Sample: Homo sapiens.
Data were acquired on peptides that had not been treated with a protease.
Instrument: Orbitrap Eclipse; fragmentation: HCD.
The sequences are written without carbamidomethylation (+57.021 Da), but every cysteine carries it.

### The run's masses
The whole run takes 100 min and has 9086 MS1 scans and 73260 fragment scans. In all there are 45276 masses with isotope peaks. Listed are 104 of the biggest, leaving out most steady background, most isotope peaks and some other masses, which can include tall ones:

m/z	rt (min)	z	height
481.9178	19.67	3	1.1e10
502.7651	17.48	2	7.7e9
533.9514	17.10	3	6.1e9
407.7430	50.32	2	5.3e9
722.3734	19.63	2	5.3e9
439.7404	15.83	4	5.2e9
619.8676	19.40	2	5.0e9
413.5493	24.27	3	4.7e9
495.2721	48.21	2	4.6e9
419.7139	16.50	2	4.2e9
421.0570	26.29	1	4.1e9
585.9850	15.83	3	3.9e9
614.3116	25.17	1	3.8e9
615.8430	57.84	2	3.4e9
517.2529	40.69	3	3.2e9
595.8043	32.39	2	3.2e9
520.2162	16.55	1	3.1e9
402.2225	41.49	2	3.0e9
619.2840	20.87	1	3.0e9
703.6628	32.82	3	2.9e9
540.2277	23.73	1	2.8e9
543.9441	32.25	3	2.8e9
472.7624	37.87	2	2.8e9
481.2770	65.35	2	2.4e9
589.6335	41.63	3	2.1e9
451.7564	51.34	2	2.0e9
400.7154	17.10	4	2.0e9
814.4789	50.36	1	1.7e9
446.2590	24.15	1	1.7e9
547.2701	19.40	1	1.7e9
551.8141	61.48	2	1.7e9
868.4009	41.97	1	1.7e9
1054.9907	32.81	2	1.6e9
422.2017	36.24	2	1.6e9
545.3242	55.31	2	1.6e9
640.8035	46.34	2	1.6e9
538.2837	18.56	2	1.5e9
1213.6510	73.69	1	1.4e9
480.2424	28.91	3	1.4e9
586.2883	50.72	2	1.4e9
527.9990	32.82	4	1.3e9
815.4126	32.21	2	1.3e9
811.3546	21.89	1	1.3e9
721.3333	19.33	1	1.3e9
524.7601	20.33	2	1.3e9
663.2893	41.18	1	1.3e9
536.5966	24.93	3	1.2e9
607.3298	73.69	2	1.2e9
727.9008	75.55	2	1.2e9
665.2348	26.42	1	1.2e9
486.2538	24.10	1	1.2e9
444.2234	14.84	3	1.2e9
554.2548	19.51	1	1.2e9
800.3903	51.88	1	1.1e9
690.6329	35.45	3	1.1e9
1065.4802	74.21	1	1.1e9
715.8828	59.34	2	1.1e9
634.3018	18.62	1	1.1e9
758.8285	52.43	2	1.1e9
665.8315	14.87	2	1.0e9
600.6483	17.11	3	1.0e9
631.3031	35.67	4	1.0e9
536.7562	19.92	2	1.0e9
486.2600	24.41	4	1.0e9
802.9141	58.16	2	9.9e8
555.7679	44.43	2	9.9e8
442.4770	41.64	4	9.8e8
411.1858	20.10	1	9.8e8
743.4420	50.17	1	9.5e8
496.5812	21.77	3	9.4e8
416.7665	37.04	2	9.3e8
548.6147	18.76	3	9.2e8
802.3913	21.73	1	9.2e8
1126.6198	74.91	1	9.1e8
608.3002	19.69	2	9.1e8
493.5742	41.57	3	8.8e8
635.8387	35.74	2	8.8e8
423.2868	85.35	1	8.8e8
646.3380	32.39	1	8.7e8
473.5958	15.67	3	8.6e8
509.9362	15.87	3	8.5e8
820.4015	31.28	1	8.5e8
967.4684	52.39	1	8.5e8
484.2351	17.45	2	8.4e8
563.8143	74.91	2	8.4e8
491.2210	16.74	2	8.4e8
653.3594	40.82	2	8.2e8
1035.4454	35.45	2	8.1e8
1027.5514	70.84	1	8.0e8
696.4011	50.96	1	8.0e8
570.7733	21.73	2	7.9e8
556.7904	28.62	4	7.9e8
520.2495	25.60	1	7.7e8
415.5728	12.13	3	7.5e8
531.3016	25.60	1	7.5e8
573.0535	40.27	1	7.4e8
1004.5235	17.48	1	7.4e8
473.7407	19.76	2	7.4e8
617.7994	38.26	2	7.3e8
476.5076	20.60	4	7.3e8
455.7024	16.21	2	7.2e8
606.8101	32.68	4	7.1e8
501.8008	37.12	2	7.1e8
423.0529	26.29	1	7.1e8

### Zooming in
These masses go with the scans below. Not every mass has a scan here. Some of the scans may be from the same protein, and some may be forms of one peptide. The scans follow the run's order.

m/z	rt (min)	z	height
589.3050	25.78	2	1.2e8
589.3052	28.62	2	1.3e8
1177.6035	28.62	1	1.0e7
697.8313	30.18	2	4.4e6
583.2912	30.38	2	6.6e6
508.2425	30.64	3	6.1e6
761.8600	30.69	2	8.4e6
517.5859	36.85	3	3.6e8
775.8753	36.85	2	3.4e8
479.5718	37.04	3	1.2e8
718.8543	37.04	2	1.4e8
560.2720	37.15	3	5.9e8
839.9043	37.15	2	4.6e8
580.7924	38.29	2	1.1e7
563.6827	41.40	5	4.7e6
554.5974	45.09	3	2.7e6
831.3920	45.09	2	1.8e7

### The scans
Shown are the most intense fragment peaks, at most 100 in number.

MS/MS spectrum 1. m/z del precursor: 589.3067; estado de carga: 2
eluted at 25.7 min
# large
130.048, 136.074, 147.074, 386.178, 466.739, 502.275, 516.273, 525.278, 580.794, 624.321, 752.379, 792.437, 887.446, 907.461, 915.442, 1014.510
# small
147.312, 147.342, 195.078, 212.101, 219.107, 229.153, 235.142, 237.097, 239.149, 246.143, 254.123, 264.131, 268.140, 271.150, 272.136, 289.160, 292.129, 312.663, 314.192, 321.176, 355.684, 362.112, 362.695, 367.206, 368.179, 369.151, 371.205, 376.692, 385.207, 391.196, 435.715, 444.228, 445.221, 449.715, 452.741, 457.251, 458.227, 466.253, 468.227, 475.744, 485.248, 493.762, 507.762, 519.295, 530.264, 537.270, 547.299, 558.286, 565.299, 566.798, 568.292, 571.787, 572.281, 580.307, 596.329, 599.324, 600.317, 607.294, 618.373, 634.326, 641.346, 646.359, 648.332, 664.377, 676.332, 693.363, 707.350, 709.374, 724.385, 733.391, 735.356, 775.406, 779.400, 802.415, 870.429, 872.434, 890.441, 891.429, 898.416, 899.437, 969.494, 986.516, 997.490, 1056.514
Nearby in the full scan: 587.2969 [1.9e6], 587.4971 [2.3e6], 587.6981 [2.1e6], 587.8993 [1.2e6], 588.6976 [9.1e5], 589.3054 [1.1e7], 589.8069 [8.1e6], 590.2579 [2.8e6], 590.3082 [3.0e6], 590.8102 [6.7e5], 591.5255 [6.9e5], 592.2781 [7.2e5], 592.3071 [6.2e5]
Proposed sequence: NRDVRQYVQ (confidence 0.99)
Protein: Lysozyme C (LYZ, P61626)
Identified fragments: 130.048 -> y1-17, 136.074 -> Y immonium, 147.074 -> y1, 246.143 -> y2, 254.123 -> b2-17, 264.131 -> int QY-28, 271.150 -> b2, 272.136 -> int RD, 292.129 -> int QY, 312.663 -> b5-17^2+, 321.176 -> b5^2+, 369.151 -> b3-17, 371.205 -> int RDV, 376.692 -> b6-17^2+, 385.207 -> b6^2+, 386.178 -> b3, 391.196 -> y3-18, 445.221 -> y7-18^2+, 457.251 -> a4, 458.227 -> b7-17^2+, 466.739 -> b7^2+, 468.227 -> b4-17, 485.248 -> b4, 507.762 -> b8-17^2+, 516.273 -> b8^2+, 537.270 -> y4, 547.299 -> int VRQY, 580.307 -> precursor-18^2+, 580.794 -> precursor-17^2+, 624.321 -> b5-17, 641.346 -> b5, 676.332 -> y5-17, 693.363 -> y5, 752.379 -> b6-17, 775.406 -> y6-17, 792.437 -> y6, 890.441 -> y7-17, 907.461 -> y7, 915.442 -> b7-17, 1014.510 -> b8-17

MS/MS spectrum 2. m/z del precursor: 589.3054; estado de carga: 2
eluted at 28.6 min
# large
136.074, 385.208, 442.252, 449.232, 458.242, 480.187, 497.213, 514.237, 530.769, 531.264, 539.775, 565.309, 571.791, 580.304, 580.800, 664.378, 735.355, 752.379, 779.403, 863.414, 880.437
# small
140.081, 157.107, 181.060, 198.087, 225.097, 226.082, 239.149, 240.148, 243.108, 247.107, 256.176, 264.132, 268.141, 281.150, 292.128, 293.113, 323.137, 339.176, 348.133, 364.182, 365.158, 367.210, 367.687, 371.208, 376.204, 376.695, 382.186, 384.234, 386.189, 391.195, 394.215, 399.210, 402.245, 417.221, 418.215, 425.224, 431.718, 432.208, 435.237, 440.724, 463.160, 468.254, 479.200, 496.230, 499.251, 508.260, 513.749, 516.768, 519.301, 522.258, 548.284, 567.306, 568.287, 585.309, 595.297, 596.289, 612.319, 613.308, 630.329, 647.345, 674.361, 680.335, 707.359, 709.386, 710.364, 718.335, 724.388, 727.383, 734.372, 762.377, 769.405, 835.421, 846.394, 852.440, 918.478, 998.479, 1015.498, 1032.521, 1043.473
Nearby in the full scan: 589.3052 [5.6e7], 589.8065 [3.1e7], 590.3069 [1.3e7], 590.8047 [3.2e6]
Proposed sequence: QNRDVRQYV (confidence 0.99)
Protein: Lysozyme C (LYZ, P61626)
Identified fragments: 136.074 -> Y immonium, 225.097 -> b2-18, 226.082 -> b2-17, 243.108 -> b2, 256.176 -> int VR, 264.132 -> int QY-28, 281.150 -> y2, 292.128 -> int QY, 376.204 -> b6-18^2+, 376.695 -> b6-17^2+, 382.186 -> b3-17, 384.234 -> int VRQ, 385.208 -> b6^2+, 391.195 -> y3-18, 399.210 -> b3, 440.724 -> b7-17^2+, 449.232 -> b7^2+, 468.254 -> y7^2+, 496.230 -> b4-18, 497.213 -> b4-17, 514.237 -> b4, 516.768 -> y8-17^2+, 522.258 -> b8-17^2+, 530.769 -> b8^2+, 548.284 -> y4-17, 565.309 -> y4, 580.304 -> precursor-18^2+, 580.800 -> precursor-17^2+, 585.309 -> a5, 595.297 -> b5-18, 613.308 -> b5, 647.345 -> y5-17, 664.378 -> y5, 752.379 -> b6-17, 762.377 -> y6-17, 769.405 -> b6, 779.403 -> y6, 880.437 -> b7-17, 918.478 -> y7-17, 1032.521 -> y8-17

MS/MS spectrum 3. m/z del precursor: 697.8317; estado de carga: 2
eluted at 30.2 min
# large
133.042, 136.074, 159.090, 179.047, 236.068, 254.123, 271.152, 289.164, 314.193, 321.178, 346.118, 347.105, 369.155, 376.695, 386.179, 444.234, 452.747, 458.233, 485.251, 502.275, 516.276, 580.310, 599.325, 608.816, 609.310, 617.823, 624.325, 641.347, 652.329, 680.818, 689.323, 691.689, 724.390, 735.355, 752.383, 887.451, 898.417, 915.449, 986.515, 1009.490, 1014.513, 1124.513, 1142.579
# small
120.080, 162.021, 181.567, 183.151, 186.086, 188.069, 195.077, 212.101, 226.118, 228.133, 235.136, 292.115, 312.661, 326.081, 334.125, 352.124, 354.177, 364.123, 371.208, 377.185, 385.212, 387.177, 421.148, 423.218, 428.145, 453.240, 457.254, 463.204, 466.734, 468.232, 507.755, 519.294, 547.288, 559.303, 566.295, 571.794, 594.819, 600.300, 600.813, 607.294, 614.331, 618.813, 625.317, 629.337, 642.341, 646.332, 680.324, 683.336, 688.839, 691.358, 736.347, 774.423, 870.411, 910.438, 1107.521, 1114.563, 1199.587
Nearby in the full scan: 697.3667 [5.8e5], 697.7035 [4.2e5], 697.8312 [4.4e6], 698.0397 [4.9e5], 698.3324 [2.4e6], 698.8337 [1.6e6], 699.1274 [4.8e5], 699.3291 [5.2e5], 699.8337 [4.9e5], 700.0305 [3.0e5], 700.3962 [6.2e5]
Against scan 1, this peptide measures about 217.05 Da heavier. The peaks in common include that scan's b2, b3, b4, b5, b5^2+, b6^2+, b7^2+ and b8^2+. Shifted by that mass: that scan's y1 to 364.123 (y3 here), y2 to 463.204 (y4 here), y6 to 1009.490 (y8 here), y7 to 1124.513 (y9 here).
Proposed sequence: NRDVRQYVQGC (confidence 0.99)
Protein: Lysozyme C (LYZ, P61626)
Identified fragments: 133.042 -> C(cam) immonium, 136.074 -> Y immonium, 179.047 -> y1, 186.086 -> int QG, 228.133 -> int VQ, 236.068 -> y2, 254.123 -> b2-17, 271.152 -> b2, 312.661 -> b5-17^2+, 321.178 -> b5^2+, 346.118 -> y3-18, 347.105 -> y3-17, 364.123 -> y3, 369.155 -> b3-17, 376.695 -> b6-17^2+, 385.212 -> b6^2+, 386.179 -> b3, 457.254 -> a4, 458.233 -> b7-17^2+, 463.204 -> y4, 466.734 -> b7^2+, 485.251 -> b4, 507.755 -> b8-17^2+, 516.276 -> b8^2+, 571.794 -> b9-17^2+, 580.310 -> b9^2+, 600.300 -> b10-17^2+, 608.816 -> b10^2+, 624.325 -> b5-17, 641.347 -> b5, 688.839 -> precursor-18^2+, 689.323 -> precursor-17^2+, 752.383 -> b6-17, 910.438 -> y7, 915.449 -> b7-17, 1009.490 -> y8, 1014.513 -> b8-17, 1124.513 -> y9, 1142.579 -> b9-17, 1199.587 -> b10-17

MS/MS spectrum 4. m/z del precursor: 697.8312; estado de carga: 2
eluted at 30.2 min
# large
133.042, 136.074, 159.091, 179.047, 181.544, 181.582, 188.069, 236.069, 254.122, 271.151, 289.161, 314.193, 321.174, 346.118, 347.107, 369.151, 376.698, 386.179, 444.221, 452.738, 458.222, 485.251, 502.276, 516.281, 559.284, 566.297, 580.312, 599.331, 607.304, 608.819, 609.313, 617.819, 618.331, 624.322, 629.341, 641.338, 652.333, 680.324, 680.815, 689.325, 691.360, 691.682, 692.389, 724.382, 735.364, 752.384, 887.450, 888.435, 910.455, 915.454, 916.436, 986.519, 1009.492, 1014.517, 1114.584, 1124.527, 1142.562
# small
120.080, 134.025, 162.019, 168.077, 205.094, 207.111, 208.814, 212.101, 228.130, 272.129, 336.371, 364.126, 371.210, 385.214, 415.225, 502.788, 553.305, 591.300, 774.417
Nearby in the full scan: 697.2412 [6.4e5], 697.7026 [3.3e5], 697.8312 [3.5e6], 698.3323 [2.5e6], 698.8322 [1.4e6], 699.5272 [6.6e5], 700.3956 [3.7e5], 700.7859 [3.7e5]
The same precursor as scan 3 and at about the same time. Shared peaks include scan 3's b8^2+, b9^2+, b10^2+, y1, y2, y3, y8 and y9.
Proposed sequence: NRDVRQYVQGC (confidence 0.99)
Protein: Lysozyme C (LYZ, P61626)
Identified fragments: 133.042 -> C(cam) immonium, 136.074 -> Y immonium, 179.047 -> y1, 236.069 -> y2, 254.122 -> b2-17, 271.151 -> b2, 321.174 -> b5^2+, 346.118 -> y3-18, 347.107 -> y3-17, 364.126 -> y3, 369.151 -> b3-17, 376.698 -> b6-17^2+, 385.214 -> b6^2+, 386.179 -> b3, 458.222 -> b7-17^2+, 485.251 -> b4, 516.281 -> b8^2+, 580.312 -> b9^2+, 608.819 -> b10^2+, 624.322 -> b5-17, 641.338 -> b5, 689.325 -> precursor-17^2+, 752.384 -> b6-17, 915.454 -> b7-17, 1009.492 -> y8, 1014.517 -> b8-17, 1124.527 -> y9, 1142.562 -> b9-17

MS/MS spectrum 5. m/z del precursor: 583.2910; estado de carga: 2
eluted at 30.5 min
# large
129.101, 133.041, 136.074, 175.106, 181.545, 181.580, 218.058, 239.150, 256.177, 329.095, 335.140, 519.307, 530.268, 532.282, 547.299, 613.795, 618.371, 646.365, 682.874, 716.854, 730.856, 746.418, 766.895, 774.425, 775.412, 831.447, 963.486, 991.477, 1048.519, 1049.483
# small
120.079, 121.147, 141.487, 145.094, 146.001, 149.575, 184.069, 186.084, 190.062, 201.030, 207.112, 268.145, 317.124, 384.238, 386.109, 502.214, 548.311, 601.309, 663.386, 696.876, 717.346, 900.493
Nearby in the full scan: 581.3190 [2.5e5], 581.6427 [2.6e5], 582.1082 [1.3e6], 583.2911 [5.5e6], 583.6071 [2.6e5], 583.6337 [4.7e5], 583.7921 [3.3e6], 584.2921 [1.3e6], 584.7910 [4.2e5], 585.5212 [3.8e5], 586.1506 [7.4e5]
Proposed sequence: VRQYVQGCGV (confidence 0.99)
Protein: Lysozyme C (LYZ, P61626)
Identified fragments: 133.041 -> C(cam) immonium, 136.074 -> Y immonium, 175.106 -> y2, 218.058 -> int GC, 239.150 -> b2-17, 256.177 -> b2, 335.140 -> y3, 384.238 -> b3, 519.307 -> a4, 530.268 -> b4-17, 547.299 -> b4, 618.371 -> a5, 646.365 -> b5, 774.425 -> b6, 831.447 -> b7, 963.486 -> a8, 991.477 -> b8, 1049.483 -> y9-17

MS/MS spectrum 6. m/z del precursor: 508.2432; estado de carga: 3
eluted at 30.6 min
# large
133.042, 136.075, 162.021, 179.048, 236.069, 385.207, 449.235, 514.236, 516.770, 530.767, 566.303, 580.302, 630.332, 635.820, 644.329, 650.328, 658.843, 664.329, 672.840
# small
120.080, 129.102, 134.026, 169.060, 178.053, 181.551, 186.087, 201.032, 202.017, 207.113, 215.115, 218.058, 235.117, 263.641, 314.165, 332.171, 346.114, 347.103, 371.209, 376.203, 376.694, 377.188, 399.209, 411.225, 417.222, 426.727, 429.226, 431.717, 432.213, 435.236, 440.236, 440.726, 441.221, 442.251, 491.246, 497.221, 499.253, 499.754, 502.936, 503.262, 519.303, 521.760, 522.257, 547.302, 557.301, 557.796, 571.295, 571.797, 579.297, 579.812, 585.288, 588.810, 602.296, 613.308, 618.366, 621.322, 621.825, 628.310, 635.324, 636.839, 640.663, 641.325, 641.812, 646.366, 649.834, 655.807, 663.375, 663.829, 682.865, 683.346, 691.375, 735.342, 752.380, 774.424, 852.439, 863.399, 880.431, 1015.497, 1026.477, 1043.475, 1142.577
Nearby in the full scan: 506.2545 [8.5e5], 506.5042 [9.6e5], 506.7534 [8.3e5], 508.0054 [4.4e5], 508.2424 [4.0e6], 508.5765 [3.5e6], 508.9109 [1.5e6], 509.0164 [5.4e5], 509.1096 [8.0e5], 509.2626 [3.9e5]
Compared with scan 3, this peptide measures about 128.06 Da heavier. Recurring here: scan 3's y1 and y2. Moved by the same mass, divided by the ion's charge: scan 3's b2 to 399.209 (b3 here), b3 to 514.236 (b4 here), b4 to 613.308 (b5 here), b5^2+ to 385.207 (b6^2+ here), b6^2+ to 449.235 (b7^2+ here).
Proposed sequence: QNRDVRQYVQGC (confidence 0.99)
Protein: Lysozyme C (LYZ, P61626)
Identified fragments: 133.042 -> C(cam) immonium, 136.075 -> Y immonium, 179.048 -> y1, 186.087 -> int QG, 215.115 -> a2, 218.058 -> y2-18, 236.069 -> y2, 346.114 -> y3-18, 347.103 -> y3-17, 376.203 -> b6-18^2+, 376.694 -> b6-17^2+, 385.207 -> b6^2+, 399.209 -> b3, 440.726 -> b7-17^2+, 449.235 -> b7^2+, 514.236 -> b4, 521.760 -> b8-18^2+, 522.257 -> b8-17^2+, 530.767 -> b8^2+, 547.302 -> int VRQY, 571.295 -> b9-18^2+, 580.302 -> b9^2+, 613.308 -> b5, 635.324 -> b10-18^2+, 635.820 -> b10-17^2+, 644.329 -> b10^2+, 663.829 -> b11-18^2+, 664.329 -> b11-17^2+, 672.840 -> b11^2+, 752.380 -> b6-17, 880.431 -> b7-17, 1142.577 -> b9-17

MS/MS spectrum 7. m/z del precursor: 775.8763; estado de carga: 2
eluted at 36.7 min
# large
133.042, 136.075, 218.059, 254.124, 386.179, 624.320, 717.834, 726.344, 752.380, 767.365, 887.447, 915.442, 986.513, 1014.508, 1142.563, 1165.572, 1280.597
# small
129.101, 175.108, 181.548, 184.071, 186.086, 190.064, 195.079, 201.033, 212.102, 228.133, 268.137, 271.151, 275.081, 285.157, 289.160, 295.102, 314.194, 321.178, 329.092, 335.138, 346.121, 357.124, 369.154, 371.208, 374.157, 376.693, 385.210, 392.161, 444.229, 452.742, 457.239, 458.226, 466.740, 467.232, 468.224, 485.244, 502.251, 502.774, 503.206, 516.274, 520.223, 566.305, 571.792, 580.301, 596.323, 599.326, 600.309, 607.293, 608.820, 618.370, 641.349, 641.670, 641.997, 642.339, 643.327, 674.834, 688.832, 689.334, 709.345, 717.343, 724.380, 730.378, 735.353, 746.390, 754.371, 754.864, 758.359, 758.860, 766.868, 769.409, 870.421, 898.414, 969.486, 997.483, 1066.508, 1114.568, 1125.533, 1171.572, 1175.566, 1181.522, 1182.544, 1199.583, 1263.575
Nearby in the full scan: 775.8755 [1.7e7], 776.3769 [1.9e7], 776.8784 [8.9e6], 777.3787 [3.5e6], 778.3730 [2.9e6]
Compared with scan 3, the neutral mass is about 156.09 Da heavier. Shared peaks include that scan's b3, b4, b5, b6^2+, b7^2+, b8^2+, b9^2+ and b10^2+. Moved by the same mass: scan 3's y1 to 335.138 (y3 here), y2 to 392.161 (y4 here), y3 to 520.223 (y5 here), y7 to 1066.508 (y9 here), y8 to 1165.572 (y10 here).
Proposed sequence: NRDVRQYVQGCGV (confidence 0.99)
Protein: Lysozyme C (LYZ, P61626)
Identified fragments: 133.042 -> C(cam) immonium, 136.075 -> Y immonium, 175.108 -> y2, 186.086 -> int QG, 190.064 -> int GC-28, 218.059 -> int GC, 228.133 -> int VQ, 254.124 -> b2-17, 271.151 -> b2, 275.081 -> int GCG, 285.157 -> int VQG, 335.138 -> y3, 346.121 -> int QGC, 369.154 -> b3-17, 371.208 -> int RDV, 376.693 -> b6-17^2+, 385.210 -> b6^2+, 386.179 -> b3, 392.161 -> y4, 458.226 -> b7-17^2+, 466.740 -> b7^2+, 467.232 -> b4-18, 468.224 -> b4-17, 485.244 -> b4, 516.274 -> b8^2+, 520.223 -> y5, 571.792 -> b9-17^2+, 580.301 -> b9^2+, 600.309 -> b10-17^2+, 608.820 -> b10^2+, 624.320 -> b5-17, 641.349 -> b5, 688.832 -> b11^2+, 689.334 -> b11^2+ 13C, 717.343 -> b12^2+, 752.380 -> b6-17, 766.868 -> precursor-18^2+, 767.365 -> precursor-17^2+, 769.409 -> b6, 915.442 -> b7-17, 1014.508 -> b8-17, 1066.508 -> y9, 1142.563 -> b9-17, 1165.572 -> y10, 1199.583 -> b10-17, 1263.575 -> y11-17, 1280.597 -> y11

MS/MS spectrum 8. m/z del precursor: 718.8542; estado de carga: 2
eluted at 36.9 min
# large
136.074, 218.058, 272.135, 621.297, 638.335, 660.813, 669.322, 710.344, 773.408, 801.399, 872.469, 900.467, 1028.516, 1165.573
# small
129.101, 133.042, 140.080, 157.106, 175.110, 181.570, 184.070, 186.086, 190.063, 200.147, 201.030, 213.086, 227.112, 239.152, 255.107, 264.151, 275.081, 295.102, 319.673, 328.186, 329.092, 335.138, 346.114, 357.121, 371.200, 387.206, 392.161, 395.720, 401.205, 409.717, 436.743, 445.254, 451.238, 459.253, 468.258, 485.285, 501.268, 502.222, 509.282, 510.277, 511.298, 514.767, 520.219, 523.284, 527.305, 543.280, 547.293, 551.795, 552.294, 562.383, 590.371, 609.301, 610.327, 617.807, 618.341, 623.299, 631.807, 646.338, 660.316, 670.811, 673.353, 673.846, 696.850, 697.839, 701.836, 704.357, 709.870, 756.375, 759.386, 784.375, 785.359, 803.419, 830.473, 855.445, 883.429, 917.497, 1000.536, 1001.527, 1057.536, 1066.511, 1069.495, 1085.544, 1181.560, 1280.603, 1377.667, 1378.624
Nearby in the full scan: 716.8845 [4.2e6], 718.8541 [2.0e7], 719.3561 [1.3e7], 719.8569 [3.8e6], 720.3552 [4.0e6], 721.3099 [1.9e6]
Compared with scan 7, this peptide measures about 114.04 Da lighter. The peaks in common include scan 7's y2, y3, y4, y5, y9, y10 and y11. Moved by the same mass, divided by the ion's charge: that scan's b3 to 272.135 (b2 here), b4 to 371.200 (b3 here), b5 to 527.305 (b4 here), b7^2+ to 409.717 (b6^2+ here), b8^2+ to 459.253 (b7^2+ here).
Proposed sequence: RDVRQYVQGCGV (confidence 0.99)
Protein: Lysozyme C (LYZ, P61626)
Identified fragments: 133.042 -> C(cam) immonium, 136.074 -> Y immonium, 175.110 -> y2, 186.086 -> int QG, 190.063 -> int GC-28, 218.058 -> int GC, 255.107 -> b2-17, 272.135 -> b2, 275.081 -> int GCG, 335.138 -> y3, 371.200 -> b3, 392.161 -> y4, 401.205 -> b6-17^2+, 409.717 -> b6^2+, 459.253 -> b7^2+, 510.277 -> b4-17, 514.767 -> b8-17^2+, 520.219 -> y5, 523.284 -> b8^2+, 527.305 -> b4, 543.280 -> b9-17^2+, 551.795 -> b9^2+, 552.294 -> b9^2+ 13C, 623.299 -> b10-17^2+, 631.807 -> b10^2+, 638.335 -> b5-17, 660.316 -> b11^2+, 710.344 -> precursor-17^2+, 801.399 -> b6-17, 900.467 -> b7-17, 917.497 -> b7, 1028.516 -> b8-17, 1066.511 -> y9, 1085.544 -> b9-17, 1165.573 -> y10, 1280.603 -> y11

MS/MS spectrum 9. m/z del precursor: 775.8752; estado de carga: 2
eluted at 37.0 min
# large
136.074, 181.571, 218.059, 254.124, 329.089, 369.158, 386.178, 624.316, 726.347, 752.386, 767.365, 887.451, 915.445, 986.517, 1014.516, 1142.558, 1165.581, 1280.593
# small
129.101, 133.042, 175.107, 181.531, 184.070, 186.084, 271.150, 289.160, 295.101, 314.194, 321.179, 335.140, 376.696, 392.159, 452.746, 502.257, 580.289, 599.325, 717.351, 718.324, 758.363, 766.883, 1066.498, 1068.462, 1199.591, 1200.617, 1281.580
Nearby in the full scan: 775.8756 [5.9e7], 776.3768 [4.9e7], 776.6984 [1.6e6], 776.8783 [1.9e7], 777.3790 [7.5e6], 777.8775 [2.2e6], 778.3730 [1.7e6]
The same precursor as scan 7 and at about the same time. Shared peaks include scan 7's b3, b12^2+, y2, y3, y4, y9, y10 and y11.
Proposed sequence: NRDVRQYVQGCGV (confidence 0.99)
Protein: Lysozyme C (LYZ, P61626)
Identified fragments: 133.042 -> C(cam) immonium, 136.074 -> Y immonium, 175.107 -> y2, 218.059 -> int GC, 254.124 -> b2-17, 271.150 -> b2, 335.140 -> y3, 369.158 -> b3-17, 376.696 -> b6-17^2+, 386.178 -> b3, 392.159 -> y4, 624.316 -> b5-17, 717.351 -> b12^2+, 752.386 -> b6-17, 766.883 -> precursor-18^2+, 767.365 -> precursor-17^2+, 915.445 -> b7-17, 1014.516 -> b8-17, 1066.498 -> y9, 1142.558 -> b9-17, 1165.581 -> y10, 1199.591 -> b10-17, 1280.593 -> y11

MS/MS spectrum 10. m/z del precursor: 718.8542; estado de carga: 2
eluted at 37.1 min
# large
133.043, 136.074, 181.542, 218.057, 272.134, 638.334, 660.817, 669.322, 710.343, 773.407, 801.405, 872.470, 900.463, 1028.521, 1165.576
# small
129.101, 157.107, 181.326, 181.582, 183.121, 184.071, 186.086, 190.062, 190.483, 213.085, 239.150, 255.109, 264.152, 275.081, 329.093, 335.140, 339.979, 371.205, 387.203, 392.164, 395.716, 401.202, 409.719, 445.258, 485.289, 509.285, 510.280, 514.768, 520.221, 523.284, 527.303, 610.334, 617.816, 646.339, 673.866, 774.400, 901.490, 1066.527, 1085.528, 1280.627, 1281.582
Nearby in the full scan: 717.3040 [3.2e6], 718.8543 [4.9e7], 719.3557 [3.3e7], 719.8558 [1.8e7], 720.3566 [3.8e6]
Same precursor as scan 8 and at about the same time. Recurring here: that scan's b6^2+, b8^2+, y3, y4, y5, y9, y10 and y11.
Proposed sequence: RDVRQYVQGCGV (confidence 0.99)
Protein: Lysozyme C (LYZ, P61626)
Identified fragments: 133.043 -> C(cam) immonium, 136.074 -> Y immonium, 186.086 -> int QG, 255.109 -> b2-17, 272.134 -> b2, 275.081 -> int GCG, 335.140 -> y3, 371.205 -> b3, 392.164 -> y4, 401.202 -> b6-17^2+, 409.719 -> b6^2+, 509.285 -> b4-18, 510.280 -> b4-17, 514.768 -> b8-17^2+, 520.221 -> y5, 523.284 -> b8^2+, 527.303 -> b4, 638.334 -> b5-17, 710.343 -> precursor-17^2+, 801.405 -> b6-17, 900.463 -> b7-17, 1028.521 -> b8-17, 1066.527 -> y9, 1085.528 -> b9-17, 1165.576 -> y10, 1280.627 -> y11

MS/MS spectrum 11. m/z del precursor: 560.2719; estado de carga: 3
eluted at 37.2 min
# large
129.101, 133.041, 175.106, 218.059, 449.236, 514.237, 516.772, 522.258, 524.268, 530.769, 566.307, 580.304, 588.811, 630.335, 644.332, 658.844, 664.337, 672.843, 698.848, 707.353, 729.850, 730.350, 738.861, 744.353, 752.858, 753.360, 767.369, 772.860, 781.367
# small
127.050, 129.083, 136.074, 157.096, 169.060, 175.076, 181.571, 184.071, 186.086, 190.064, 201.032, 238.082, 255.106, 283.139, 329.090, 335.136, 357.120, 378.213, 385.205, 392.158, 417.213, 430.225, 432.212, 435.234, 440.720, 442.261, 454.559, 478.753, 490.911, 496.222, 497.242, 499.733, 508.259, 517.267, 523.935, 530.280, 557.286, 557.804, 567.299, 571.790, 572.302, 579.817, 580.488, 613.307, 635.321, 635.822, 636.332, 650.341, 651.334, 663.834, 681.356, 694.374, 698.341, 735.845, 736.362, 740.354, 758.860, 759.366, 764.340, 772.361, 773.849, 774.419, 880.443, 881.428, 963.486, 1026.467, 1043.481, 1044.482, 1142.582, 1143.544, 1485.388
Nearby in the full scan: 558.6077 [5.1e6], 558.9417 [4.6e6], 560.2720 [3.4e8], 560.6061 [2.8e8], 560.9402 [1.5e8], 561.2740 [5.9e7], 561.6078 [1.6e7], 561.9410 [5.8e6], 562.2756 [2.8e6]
Relative to scan 7, the neutral mass is about 128.06 Da heavier. Recurring here: scan 7's y2, y3 and y4. Shifted by that mass, divided by the ion's charge: scan 7's b3 to 514.237 (b4 here), b4 to 613.307 (b5 here), b6^2+ to 449.236 (b7^2+ here), b7^2+ to 530.769 (b8^2+ here), b8^2+ to 580.304 (b9^2+ here).
Proposed sequence: QNRDVRQYVQGCGV (confidence 0.99)
Protein: Lysozyme C (LYZ, P61626)
Identified fragments: 133.041 -> C(cam) immonium, 136.074 -> Y immonium, 157.096 -> y2-18, 175.106 -> y2, 186.086 -> int QG, 190.064 -> int GC-28, 218.059 -> int GC, 335.136 -> y3, 385.205 -> b6^2+, 392.158 -> y4, 440.720 -> b7-17^2+, 449.236 -> b7^2+, 496.222 -> b4-18, 514.237 -> b4, 522.258 -> b8-17^2+, 530.769 -> b8^2+, 571.790 -> b9-17^2+, 580.304 -> b9^2+, 613.307 -> b5, 635.321 -> b10-18^2+, 635.822 -> b10-17^2+, 644.332 -> b10^2+, 663.834 -> b11-18^2+, 664.337 -> b11-17^2+, 672.843 -> b11^2+, 744.353 -> b12-17^2+, 752.858 -> b12^2+, 753.360 -> b12^2+ 13C, 767.369 -> y13-17^2+, 772.361 -> b13-18^2+, 772.860 -> b13-17^2+, 781.367 -> b13^2+, 880.443 -> b7-17, 1142.582 -> b9-17

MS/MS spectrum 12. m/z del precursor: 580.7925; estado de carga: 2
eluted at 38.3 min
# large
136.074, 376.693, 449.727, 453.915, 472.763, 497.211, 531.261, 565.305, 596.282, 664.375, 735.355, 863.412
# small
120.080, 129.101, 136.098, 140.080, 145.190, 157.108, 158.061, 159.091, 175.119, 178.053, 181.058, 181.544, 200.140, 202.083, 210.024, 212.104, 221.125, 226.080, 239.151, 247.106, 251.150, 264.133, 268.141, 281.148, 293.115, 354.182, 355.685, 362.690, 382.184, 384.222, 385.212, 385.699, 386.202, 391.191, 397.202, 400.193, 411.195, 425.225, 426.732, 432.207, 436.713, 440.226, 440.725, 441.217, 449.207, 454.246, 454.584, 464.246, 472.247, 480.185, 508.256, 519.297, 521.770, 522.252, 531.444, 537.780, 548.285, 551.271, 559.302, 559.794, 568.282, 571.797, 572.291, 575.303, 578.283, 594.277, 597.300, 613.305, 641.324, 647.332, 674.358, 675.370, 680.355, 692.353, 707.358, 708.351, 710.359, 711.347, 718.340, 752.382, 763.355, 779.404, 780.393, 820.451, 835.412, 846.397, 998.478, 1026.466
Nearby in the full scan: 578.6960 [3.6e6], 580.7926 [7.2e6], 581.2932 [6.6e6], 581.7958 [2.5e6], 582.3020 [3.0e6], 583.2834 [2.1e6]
Against scan 2, this peptide measures about 17.03 Da lighter. Recurring here: that scan's y2, y4, y5 and y6. Shifted by that mass: that scan's b2 to 226.080, b3 to 382.184, b4 to 497.211, b5 to 596.282, b6 to 752.382.
Proposed sequence: (pyro)-QNRDVRQYV (confidence 0.99)
Protein: Lysozyme C (LYZ, P61626)
Identified fragments: 136.074 -> Y immonium, 226.080 -> b2, 281.148 -> y2, 354.182 -> a3, 376.693 -> b6^2+, 382.184 -> b3, 432.207 -> b7-17^2+, 440.725 -> b7^2+, 480.185 -> b4-17, 497.211 -> b4, 522.252 -> b8^2+, 548.285 -> y4-17, 565.305 -> y4, 568.282 -> a5, 571.797 -> precursor-18^2+, 572.291 -> precursor-17^2+, 596.282 -> b5, 664.375 -> y5, 735.355 -> b6-17, 752.382 -> b6, 779.404 -> y6, 863.412 -> b7-17, 1026.466 -> b8-17

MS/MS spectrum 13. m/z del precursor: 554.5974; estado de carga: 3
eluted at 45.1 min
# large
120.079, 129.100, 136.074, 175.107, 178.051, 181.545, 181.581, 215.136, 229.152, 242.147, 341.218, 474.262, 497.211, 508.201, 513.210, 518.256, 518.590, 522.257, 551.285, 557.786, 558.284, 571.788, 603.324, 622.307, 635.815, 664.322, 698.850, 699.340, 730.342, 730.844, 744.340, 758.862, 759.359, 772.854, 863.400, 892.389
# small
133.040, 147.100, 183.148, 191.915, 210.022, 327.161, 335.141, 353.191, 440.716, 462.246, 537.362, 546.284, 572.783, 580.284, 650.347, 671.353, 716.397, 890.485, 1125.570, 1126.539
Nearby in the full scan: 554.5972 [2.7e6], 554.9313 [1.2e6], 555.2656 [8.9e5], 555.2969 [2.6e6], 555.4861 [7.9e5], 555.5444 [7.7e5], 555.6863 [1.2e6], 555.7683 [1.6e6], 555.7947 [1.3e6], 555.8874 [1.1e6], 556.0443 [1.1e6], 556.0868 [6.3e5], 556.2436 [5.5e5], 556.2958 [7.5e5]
Relative to scan 11, the neutral mass is about 17.02 Da lighter. Recurring here: scan 11's y2 and y3. Shifted by that mass, divided by the ion's charge: scan 11's b4 to 497.211, b7^2+ to 440.716, b8^2+ to 522.257, b9^2+ to 571.788, b10^2+ to 635.815.
Proposed sequence: (pyro)-QNRDVRQYVQGCGV (confidence 0.99)
Protein: Lysozyme C (LYZ, P61626)
Identified fragments: 136.074 -> Y immonium, 175.107 -> y2, 335.141 -> y3, 440.716 -> b7^2+, 497.211 -> b4, 522.257 -> b8^2+, 571.788 -> b9^2+, 635.815 -> b10^2+, 664.322 -> b11^2+, 744.340 -> b12^2+, 772.854 -> b13^2+, 863.400 -> b7-17

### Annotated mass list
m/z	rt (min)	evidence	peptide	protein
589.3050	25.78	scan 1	NRDVRQYVQ	LYZ
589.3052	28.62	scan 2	QNRDVRQYV	LYZ
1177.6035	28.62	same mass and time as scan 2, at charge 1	QNRDVRQYV	LYZ
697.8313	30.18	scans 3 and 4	NRDVRQYVQGC	LYZ
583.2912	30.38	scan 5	VRQYVQGCGV	LYZ
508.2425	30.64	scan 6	QNRDVRQYVQGC	LYZ
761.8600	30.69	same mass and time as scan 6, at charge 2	QNRDVRQYVQGC	LYZ
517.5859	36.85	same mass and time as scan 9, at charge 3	NRDVRQYVQGCGV	LYZ
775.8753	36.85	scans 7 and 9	NRDVRQYVQGCGV	LYZ
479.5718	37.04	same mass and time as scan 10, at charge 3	RDVRQYVQGCGV	LYZ
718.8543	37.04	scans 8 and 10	RDVRQYVQGCGV	LYZ
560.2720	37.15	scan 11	QNRDVRQYVQGCGV	LYZ
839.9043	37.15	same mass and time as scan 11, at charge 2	QNRDVRQYVQGCGV	LYZ
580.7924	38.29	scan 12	(pyro)-QNRDVRQYV	LYZ
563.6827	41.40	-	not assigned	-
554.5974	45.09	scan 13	(pyro)-QNRDVRQYVQGCGV	LYZ
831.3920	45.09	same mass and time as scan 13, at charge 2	(pyro)-QNRDVRQYVQGCGV	LYZ

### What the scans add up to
- Scans 1, 2, 3, 4, 5, 6, 7, 8, 9, 10, 11, 12 and 13: 8 peptides of Lysozyme C (LYZ, P61626). These scans cover residues 135-148 of its 148 residues.